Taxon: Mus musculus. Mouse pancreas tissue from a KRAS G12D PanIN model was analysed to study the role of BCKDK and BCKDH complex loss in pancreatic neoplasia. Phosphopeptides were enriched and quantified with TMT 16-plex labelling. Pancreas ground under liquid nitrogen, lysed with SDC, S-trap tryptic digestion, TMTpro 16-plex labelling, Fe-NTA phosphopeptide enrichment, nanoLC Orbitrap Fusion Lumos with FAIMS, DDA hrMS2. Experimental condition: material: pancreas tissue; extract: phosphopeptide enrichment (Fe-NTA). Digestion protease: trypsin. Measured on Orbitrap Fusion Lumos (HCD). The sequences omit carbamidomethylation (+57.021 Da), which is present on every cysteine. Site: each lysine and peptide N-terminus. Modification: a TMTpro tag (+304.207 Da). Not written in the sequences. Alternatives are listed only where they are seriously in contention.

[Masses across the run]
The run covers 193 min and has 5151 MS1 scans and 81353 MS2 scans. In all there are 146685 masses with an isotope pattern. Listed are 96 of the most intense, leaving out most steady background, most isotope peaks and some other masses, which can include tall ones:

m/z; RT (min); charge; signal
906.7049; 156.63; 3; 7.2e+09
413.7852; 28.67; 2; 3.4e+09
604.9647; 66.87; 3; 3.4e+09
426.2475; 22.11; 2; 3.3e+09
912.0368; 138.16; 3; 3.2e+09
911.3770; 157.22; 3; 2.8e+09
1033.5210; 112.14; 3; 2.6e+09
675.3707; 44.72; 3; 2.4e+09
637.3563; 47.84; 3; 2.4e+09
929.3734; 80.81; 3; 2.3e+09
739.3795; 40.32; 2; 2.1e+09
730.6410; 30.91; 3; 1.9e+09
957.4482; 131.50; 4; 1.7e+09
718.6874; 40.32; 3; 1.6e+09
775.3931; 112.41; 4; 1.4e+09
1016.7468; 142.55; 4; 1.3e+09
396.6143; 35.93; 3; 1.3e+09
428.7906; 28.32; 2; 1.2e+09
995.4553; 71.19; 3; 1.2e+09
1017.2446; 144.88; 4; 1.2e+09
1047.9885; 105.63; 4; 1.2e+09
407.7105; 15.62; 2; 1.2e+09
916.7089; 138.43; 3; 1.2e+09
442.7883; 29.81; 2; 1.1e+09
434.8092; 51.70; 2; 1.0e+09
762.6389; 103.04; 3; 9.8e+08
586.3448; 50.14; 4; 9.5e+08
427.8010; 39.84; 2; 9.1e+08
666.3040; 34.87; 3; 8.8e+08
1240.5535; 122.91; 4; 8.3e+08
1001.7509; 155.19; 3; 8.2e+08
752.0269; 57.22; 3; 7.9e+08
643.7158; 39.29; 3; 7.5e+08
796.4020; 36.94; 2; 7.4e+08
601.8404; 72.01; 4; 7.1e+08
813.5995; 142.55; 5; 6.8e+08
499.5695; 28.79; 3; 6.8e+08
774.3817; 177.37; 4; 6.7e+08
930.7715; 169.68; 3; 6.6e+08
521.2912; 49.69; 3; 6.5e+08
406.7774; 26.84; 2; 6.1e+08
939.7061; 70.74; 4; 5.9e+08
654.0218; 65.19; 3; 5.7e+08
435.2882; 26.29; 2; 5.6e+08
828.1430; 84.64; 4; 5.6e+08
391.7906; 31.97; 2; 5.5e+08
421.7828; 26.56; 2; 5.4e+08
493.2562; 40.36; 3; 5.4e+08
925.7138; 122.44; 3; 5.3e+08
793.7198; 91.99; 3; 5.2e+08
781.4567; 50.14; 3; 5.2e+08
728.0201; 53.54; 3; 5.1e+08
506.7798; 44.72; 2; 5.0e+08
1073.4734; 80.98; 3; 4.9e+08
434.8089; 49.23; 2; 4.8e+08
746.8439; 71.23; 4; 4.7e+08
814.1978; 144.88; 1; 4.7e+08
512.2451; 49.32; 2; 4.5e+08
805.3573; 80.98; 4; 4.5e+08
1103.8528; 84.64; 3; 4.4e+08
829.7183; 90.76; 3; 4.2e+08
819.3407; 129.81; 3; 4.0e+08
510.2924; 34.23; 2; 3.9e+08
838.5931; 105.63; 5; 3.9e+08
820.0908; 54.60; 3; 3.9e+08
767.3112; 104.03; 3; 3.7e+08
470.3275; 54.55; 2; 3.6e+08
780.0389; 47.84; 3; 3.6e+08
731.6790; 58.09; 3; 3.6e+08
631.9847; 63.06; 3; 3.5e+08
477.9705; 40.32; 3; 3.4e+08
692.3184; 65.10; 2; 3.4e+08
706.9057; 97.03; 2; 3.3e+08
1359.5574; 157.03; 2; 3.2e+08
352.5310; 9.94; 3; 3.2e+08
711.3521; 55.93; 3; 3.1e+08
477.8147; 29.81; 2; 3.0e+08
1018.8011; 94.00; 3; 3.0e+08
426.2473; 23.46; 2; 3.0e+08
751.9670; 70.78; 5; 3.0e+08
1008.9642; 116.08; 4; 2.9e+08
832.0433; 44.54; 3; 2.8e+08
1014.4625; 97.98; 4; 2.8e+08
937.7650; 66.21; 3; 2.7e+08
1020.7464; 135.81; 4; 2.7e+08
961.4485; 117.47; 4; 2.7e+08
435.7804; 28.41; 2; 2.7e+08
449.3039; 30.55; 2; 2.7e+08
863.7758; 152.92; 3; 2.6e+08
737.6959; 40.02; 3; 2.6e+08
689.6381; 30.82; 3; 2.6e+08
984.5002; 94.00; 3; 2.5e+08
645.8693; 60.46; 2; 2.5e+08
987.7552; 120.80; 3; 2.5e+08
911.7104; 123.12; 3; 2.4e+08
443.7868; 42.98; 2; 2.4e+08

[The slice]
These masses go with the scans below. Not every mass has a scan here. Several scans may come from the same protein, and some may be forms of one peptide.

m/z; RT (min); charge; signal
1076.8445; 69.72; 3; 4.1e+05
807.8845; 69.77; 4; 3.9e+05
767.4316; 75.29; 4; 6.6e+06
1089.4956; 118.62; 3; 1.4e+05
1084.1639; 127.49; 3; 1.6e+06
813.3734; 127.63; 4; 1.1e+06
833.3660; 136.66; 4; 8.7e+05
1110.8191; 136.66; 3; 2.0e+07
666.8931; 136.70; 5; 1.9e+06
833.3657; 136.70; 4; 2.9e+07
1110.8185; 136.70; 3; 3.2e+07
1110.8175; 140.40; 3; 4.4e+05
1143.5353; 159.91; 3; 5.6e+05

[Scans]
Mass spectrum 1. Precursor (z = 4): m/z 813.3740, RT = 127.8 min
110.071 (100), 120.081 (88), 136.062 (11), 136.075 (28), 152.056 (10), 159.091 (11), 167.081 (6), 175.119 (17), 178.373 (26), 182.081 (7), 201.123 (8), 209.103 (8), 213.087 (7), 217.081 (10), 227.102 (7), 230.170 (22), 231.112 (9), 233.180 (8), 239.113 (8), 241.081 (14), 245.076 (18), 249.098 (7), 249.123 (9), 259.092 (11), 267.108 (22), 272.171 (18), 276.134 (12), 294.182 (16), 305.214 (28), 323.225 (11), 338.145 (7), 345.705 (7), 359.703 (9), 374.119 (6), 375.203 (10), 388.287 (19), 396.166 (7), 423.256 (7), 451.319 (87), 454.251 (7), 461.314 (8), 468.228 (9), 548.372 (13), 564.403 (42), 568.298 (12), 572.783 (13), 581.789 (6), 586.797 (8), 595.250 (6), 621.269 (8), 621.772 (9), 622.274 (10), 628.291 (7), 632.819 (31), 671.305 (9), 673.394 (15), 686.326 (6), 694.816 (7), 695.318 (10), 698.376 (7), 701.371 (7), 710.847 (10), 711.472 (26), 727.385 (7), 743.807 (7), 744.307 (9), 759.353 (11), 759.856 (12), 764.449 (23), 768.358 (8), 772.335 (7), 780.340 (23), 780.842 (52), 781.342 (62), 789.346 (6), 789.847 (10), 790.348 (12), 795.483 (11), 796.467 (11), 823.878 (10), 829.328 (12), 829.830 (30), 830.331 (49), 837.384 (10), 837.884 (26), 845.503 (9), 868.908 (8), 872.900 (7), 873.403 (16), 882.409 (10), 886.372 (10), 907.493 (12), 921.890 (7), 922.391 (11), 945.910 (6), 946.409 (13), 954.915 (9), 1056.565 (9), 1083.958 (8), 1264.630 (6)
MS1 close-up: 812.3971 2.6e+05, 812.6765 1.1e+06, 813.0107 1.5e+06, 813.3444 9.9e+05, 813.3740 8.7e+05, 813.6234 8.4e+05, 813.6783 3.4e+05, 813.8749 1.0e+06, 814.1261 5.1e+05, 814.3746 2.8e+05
Likeliest peptide: RPDYAPMESS[Phospho]DEEDEEFQFIK
Match confidence: tentative, 55%
Other contenders: RPDYAPMES[Phospho]SDEEDEEFQFIK - tentative, 45%
Same sequence; the site is what is uncertain.
Explained peaks for the leading candidate: 120.081 imm(F), 451.319 y1, 564.403 y2, 632.819 b8++, 136.075 imm(Y), 305.214 tag ion, 711.472 y3, 673.394 b3, 907.493 b5, 568.298 b7++, 710.847 b10-H3PO4++, 954.915 b14-H3PO4++, 768.358 b11-H3PO4++, 1083.958 b16-H3PO4++, 461.314 b1, 454.251 b5++, 1264.630 b8, 374.119 int. DEE

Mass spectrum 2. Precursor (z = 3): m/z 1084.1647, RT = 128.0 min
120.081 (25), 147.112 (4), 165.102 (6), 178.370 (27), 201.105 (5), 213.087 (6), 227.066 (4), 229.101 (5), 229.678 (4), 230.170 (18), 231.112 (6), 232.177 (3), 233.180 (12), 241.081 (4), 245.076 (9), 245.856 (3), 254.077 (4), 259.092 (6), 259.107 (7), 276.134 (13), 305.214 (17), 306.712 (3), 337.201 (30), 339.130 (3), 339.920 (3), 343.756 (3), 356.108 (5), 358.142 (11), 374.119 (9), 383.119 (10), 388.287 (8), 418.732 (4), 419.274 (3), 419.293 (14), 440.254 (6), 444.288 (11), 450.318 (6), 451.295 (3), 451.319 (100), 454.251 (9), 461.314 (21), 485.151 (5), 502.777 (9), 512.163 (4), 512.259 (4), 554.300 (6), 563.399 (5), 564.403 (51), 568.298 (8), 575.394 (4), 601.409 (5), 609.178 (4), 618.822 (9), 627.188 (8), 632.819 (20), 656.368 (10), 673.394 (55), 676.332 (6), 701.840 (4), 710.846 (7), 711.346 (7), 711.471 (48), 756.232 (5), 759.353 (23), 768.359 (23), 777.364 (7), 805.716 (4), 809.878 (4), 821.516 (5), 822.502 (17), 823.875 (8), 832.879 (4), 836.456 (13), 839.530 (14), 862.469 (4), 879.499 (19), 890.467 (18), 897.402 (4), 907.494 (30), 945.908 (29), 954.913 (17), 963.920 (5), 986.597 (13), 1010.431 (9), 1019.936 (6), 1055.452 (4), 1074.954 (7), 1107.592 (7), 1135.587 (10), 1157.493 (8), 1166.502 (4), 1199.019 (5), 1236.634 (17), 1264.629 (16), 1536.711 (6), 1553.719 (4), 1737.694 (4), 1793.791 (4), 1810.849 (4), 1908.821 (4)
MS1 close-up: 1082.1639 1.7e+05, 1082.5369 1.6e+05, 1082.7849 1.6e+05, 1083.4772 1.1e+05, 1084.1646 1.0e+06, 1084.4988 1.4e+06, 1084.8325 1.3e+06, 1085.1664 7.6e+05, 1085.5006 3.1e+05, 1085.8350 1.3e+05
Likeliest peptide: RPDYAPMESS[Phospho]DEEDEEFQFIK
Match confidence: fairly confident, 95%
Explained peaks: 451.319 y1, 673.394 b3, 564.403 y2, 711.471 y3, 907.494 b5, 337.201 b3++, 120.081 imm(F), 768.359 b11-H3PO4++, 461.314 b1, 632.819 b8++, 879.499 a5, 890.467 b5-NH3, 954.913 b14-H3PO4++, 305.214 tag ion, 1236.634 a8, 822.502 y4-NH3, 1264.629 b8, 839.530 y4, 836.456 b4, 986.597 y5, 276.134 int. FQ, 358.142 int. PME, 1135.587 b7, 656.368 b3-NH3, 245.076 int. DE, 502.777 b6++, 374.119 int. DEE, 454.251 b5++, 1157.493 b17-H3PO4++, 568.298 b7++, 1107.592 a7, 711.346 b10-H3PO4++ isotope, 710.846 b10-H3PO4++, 213.087 int. PD, 259.092 int. EE, 676.332 b9++, 356.108 int. DEE-H2O, 821.516 y4-H2O, 1199.019 y17-H2O++, 201.105 int. PM-CO, 229.101 int. PM, 897.402 b13-H3PO4++, 241.081 int. EE-H2O, 832.879 b12-H3PO4++, 1793.791 b13-H3PO4, 227.066 int. DE-H2O, 1908.821 b14-H3PO4, 418.732 b4++

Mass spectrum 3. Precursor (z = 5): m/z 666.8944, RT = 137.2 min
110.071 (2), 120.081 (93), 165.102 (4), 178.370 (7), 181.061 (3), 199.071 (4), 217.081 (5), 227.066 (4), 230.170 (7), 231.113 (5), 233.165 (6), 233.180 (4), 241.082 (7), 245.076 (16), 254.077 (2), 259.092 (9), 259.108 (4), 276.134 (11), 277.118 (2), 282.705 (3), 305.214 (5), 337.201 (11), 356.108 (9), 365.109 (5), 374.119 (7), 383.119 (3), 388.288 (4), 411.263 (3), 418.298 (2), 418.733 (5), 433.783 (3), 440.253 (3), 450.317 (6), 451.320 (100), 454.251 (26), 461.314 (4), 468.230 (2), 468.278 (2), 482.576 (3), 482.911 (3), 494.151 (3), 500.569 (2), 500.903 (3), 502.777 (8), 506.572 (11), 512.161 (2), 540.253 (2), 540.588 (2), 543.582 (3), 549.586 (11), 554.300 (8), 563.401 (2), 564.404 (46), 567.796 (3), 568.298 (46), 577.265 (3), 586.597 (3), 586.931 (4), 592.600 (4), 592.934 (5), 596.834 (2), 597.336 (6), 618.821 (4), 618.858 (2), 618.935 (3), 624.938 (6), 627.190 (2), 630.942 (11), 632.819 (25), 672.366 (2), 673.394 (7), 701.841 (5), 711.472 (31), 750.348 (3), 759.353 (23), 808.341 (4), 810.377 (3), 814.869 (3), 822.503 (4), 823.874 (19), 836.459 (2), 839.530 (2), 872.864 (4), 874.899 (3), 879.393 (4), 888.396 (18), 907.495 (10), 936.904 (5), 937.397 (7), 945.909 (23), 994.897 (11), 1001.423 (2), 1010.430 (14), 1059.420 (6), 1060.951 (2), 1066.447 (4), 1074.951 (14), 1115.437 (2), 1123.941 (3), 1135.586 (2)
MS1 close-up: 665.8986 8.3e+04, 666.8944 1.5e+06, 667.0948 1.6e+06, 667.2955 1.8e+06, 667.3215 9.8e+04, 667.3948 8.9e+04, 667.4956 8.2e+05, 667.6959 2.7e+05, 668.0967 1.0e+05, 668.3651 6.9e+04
Compared with scan 2, this peptide measures about 79.96 Da heavier. Shared peaks include that scan's b6++, b7, b7++, b8++, y1, y2, y3 and y4.
Likeliest peptide: RPDYAPMES[Phospho]S[Phospho]DEEDEEFQFIK
Match confidence: confident, 99%
Explained peaks: 451.320 y1, 120.081 imm(F), 568.298 b7++, 564.404 y2, 711.472 y3, 454.251 b5++, 632.819 b8++, 245.076 int. DE, 276.134 int. FQ, 994.897 b14-H3PO4++, 337.201 b3++, 907.495 b5, 259.092 int. EE, 356.108 int. DEE-H2O, 502.777 b6++, 241.082 int. EE-H2O, 673.394 b3, 374.119 int. DEE, 1059.420 b15-H3PO4++, 305.214 tag ion, 418.733 b4++, 217.081 int. DE-CO, 227.066 int. DE-H2O, 461.314 b1, 822.503 y4-NH3, 808.341 b11-H3PO4++, 259.108 int. EF-H2O, 872.864 b12-H3PO4++, 282.705 y2++, 1123.941 b16-H3PO4++, 839.530 y4, 1135.586 b7, 277.118 int. EF, 836.459 b4

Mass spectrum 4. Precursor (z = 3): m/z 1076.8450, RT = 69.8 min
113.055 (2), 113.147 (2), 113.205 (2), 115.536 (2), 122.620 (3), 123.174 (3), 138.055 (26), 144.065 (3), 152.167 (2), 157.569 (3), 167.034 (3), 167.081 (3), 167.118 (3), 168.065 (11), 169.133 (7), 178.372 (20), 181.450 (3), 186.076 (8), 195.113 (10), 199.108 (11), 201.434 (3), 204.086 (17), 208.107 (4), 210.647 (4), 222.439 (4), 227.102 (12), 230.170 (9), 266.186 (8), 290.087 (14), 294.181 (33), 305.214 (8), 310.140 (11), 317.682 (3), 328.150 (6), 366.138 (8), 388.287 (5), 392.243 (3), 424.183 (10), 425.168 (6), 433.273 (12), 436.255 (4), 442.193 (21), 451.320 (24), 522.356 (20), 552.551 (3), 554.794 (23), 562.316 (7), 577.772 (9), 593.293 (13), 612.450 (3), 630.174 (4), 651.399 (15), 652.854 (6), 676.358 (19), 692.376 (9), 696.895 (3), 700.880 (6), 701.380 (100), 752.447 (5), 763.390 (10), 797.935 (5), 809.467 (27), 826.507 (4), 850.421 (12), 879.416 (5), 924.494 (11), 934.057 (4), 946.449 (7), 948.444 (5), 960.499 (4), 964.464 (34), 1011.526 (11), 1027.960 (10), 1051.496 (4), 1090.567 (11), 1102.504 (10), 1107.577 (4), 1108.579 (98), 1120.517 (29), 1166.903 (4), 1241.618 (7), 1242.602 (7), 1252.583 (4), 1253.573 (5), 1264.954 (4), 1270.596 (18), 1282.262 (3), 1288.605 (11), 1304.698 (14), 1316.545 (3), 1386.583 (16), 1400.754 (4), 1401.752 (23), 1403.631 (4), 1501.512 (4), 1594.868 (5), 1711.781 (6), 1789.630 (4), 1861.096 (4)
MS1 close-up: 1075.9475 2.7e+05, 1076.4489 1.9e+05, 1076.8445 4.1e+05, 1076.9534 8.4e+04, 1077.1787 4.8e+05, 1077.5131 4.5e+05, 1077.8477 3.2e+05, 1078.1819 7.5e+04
Likeliest peptide: QENSSNSS[Phospho]PAPETNPPVPSDGTEAK
Match confidence: confident, 98%
Explained peaks: 701.380 y11++, 1108.579 y8, 964.464 b6, 294.181 int. PPV, 1120.517 b8-H3PO4, 809.467 y5, 451.320 y1, 554.794 y8++, 1401.752 y11, 442.193 int. PETN, 522.356 y2, 676.358 b3, 1386.583 b10, 651.399 y3, 1304.698 y10, 593.293 int. PPVPSD, 227.102 int. PE, 433.273 b1, 850.421 b5, 199.108 int. PE-CO, 924.494 y6, 1288.605 b10-H3PO4, 1011.526 y7, 310.140 int. PET-H2O, 1090.567 y8-H2O, 195.113 int. PP, 763.390 b4, 692.376 y11-H2O++, 305.214 tag ion, 562.316 b2, 946.449 b6-H2O, 328.150 int. PET, 652.854 y10++, 752.447 y4, 1051.496 b7, 167.118 int. PP-CO

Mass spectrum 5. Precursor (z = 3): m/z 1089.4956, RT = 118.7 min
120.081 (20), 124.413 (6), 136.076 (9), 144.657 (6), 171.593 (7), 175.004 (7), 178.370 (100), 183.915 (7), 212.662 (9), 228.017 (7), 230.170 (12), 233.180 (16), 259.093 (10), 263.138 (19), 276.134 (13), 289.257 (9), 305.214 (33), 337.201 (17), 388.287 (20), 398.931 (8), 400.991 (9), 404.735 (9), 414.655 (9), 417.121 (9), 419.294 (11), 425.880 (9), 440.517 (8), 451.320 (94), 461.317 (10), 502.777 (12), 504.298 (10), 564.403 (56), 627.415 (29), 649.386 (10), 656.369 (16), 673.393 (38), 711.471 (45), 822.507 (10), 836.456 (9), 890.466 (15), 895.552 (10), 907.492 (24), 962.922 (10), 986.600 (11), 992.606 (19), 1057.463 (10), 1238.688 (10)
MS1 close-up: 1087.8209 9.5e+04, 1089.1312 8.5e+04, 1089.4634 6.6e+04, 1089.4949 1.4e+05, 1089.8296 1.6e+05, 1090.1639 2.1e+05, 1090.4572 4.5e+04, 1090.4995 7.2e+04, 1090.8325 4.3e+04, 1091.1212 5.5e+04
Compared with scan 2, this peptide measures about 15.99 Da heavier. Recurring here: that scan's b3++, b4, b5, b6++, y1, y2, y3 and y5.
Likeliest peptide: RPDYAPM[Oxidation]ESS[Phospho]DEEDEEFQFIK
Match confidence: tentative, 55%
Other contenders: RPDYAPM[Oxidation]ES[Phospho]SDEEDEEFQFIK - tentative, 40%
Same sequence; the site is what is uncertain.
Explained peaks for the leading candidate: 451.320 y1, 564.403 y2, 711.471 y3, 673.393 b3, 305.214 tag ion, 907.492 b5, 120.081 imm(F), 337.201 b3++, 656.369 b3-NH3, 890.466 b5-NH3, 276.134 int. FQ, 502.777 b6++, 986.600 y5, 822.507 y4-NH3, 461.317 b1, 259.093 int. EE, 836.456 b4, 136.076 imm(Y)

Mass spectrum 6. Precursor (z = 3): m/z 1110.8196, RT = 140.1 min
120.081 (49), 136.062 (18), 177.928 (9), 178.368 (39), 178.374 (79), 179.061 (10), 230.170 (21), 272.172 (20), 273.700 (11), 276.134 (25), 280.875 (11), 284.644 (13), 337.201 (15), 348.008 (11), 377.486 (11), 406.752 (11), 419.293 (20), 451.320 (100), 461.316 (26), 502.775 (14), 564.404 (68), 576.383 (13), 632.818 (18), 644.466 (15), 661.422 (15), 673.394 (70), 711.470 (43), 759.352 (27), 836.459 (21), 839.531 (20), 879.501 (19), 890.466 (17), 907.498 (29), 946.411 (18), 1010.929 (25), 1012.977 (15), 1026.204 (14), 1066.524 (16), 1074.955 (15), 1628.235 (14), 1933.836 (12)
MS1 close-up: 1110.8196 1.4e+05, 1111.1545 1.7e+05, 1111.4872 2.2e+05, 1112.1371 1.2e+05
The same neutral mass as scan 3, in a different charge state, but 3 min later. The peaks in common include scan 3's b4, b5, b6++, b8++, y1, y2, y3 and y4.
Likeliest peptide: RPDYAPMES[Phospho]S[Phospho]DEEDEEFQFIK
Match confidence: confident, 99%
Explained peaks: 451.320 y1, 673.394 b3, 564.404 y2, 120.081 imm(F), 711.470 y3, 907.498 b5, 461.316 b1, 276.134 int. FQ, 836.459 b4, 839.531 y4, 879.501 a5, 632.818 b8++, 890.466 b5-NH3, 337.201 b3++, 502.775 b6++

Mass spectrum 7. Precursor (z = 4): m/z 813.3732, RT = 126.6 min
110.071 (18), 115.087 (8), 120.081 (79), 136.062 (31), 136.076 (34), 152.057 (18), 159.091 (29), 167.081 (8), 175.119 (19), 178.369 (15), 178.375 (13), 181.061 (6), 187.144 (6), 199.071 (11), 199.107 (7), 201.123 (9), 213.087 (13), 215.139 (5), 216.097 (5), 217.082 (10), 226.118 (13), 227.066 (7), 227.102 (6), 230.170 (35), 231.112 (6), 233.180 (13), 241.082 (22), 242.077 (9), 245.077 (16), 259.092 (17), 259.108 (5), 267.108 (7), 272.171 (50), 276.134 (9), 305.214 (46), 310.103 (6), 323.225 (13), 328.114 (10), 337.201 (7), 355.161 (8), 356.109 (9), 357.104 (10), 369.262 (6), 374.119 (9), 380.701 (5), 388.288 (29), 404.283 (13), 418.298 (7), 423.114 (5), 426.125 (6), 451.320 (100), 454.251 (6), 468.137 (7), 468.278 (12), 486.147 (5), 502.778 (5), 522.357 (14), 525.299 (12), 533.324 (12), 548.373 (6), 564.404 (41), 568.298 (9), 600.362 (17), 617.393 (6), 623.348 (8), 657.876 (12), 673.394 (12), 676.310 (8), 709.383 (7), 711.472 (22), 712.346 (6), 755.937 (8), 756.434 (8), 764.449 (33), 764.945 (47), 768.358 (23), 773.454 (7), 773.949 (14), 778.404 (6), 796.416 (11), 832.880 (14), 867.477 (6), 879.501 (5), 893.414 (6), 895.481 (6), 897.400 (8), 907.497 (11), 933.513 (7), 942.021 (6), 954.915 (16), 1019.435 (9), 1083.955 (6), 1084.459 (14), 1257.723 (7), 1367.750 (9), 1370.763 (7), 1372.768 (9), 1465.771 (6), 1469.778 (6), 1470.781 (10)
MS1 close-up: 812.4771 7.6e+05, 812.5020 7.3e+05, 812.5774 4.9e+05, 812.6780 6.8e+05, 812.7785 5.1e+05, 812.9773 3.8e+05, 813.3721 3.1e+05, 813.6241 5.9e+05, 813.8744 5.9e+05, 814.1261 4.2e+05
The same neutral mass as scan 2, at another charge. Recurring here: that scan's b3++, b5, b5++, b6++, b7++, y1, y2 and y3.
Likeliest peptide: RPDYAPMESS[Phospho]DEEDEEFQFIK
Match confidence: tentative, 55%
Other contenders: RPDYAPMES[Phospho]SDEEDEEFQFIK - tentative, 45%
Same sequence; the site is what is uncertain.
Explained peaks for the leading candidate: 451.320 y1, 120.081 imm(F), 305.214 tag ion, 564.404 y2, 136.076 imm(Y), 768.358 b11-H3PO4++, 711.472 y3, 954.915 b14-H3PO4++, 832.880 b12-H3PO4++, 1084.459 b16-H3PO4++ isotope, 673.394 b3, 907.497 b5, 374.119 int. DEE, 568.298 b7++, 1019.435 b15-H3PO4++, 356.109 int. DEE-H2O, 897.400 b13-H3PO4++, 337.201 b3++, 1083.955 b16-H3PO4++, 454.251 b5++, 879.501 a5, 502.778 b6++

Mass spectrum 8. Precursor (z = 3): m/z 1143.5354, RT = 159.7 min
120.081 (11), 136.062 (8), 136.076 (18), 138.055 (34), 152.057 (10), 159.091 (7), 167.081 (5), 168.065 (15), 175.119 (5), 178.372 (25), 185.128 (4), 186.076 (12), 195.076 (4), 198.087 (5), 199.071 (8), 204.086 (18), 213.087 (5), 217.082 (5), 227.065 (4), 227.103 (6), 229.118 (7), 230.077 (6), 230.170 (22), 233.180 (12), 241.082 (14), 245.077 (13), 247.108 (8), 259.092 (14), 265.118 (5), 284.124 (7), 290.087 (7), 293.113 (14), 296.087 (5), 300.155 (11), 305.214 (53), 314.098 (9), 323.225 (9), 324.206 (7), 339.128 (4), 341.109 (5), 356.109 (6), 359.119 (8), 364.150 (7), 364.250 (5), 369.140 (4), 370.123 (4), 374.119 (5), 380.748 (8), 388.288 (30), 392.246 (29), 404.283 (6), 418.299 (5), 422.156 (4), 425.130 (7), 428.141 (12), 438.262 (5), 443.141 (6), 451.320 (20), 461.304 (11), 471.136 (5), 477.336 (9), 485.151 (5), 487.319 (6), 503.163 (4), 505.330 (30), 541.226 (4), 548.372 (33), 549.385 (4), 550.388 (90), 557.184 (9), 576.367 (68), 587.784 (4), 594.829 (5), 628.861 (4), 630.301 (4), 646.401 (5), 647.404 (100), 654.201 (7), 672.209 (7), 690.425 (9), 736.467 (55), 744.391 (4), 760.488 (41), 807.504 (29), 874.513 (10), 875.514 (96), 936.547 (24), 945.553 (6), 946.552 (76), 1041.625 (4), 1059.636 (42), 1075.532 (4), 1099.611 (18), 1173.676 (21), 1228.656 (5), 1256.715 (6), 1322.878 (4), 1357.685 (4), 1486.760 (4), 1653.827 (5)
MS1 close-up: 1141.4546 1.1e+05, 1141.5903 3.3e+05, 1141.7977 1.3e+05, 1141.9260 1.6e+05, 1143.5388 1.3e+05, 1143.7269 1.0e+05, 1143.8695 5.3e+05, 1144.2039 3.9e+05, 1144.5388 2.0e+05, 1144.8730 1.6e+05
Likeliest peptide: SLAALDALNT[Phospho]DDENDEEEYEAWKV
Match confidence: confident, 99%
Explained peaks: 647.404 b4, 875.514 b6, 550.388 y2, 946.552 b7, 576.367 b3, 736.467 y3, 305.214 tag ion, 1059.636 b8, 760.488 b5, 548.372 a3, 505.330 b2, 807.504 y4, 392.246 b1, 936.547 y5, 1173.676 b9, 136.076 imm(Y), 1099.611 y6, 241.082 int. EE-H2O, 293.113 int. EY, 259.092 int. EE, 245.077 int. DE, 300.155 int. ALD, 690.425 int. AWK, 477.336 a2, 359.119 int. DEN, 364.150 int. YEA, 229.118 int. LD, 159.091 imm(W), 356.109 int. DEE-H2O, 487.319 b2-H2O, 1256.715 b10-H3PO4, 230.077 int. ND, 374.119 int. DEE, 364.250 a1, 265.118 int. EY-CO, 341.109 int. DEN-H2O, 217.082 int. DE-CO, 1228.656 y7, 185.128 int. LA, 422.156 int. EEY, 1041.625 b8-H2O, 227.065 int. DE-H2O, 1357.685 y8, 503.163 int. DEEE

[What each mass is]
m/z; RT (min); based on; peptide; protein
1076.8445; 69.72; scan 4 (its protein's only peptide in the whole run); QENSSNSS[Phospho]PAPETNPPVPSDGTEAK; Bcl7a (rests on one peptide)
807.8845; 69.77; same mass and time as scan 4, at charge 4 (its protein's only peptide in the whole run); QENSSNSS[Phospho]PAPETNPPVPSDGTEAK; Bcl7a (rests on one peptide)
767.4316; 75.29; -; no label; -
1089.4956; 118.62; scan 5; RPDYAPM[Oxidation]ESS[Phospho]DEEDEEFQFIK (site uncertain); Mfap1a
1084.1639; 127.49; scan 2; RPDYAPMESS[Phospho]DEEDEEFQFIK; Mfap1a
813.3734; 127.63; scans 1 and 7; RPDYAPMESS[Phospho]DEEDEEFQFIK (site uncertain); Mfap1a
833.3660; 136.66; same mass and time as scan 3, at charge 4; RPDYAPMES[Phospho]S[Phospho]DEEDEEFQFIK; Mfap1a
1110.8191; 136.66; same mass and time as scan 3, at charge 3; RPDYAPMES[Phospho]S[Phospho]DEEDEEFQFIK; Mfap1a
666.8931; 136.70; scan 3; RPDYAPMES[Phospho]S[Phospho]DEEDEEFQFIK; Mfap1a
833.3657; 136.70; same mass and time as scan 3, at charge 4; RPDYAPMES[Phospho]S[Phospho]DEEDEEFQFIK; Mfap1a
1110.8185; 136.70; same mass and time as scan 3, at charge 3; RPDYAPMES[Phospho]S[Phospho]DEEDEEFQFIK; Mfap1a
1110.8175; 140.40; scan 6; RPDYAPMES[Phospho]S[Phospho]DEEDEEFQFIK; Mfap1a
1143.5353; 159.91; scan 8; SLAALDALNT[Phospho]DDENDEEEYEAWKV; Mfap1a

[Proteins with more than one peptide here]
- Scans 1, 2, 3, 5, 6, 7 and 8: 2 peptides of Microfibrillar-associated protein 1A (Mfap1a, C0HKD8). These scans cover residues 44-64 and 258-281 of its 439 residues.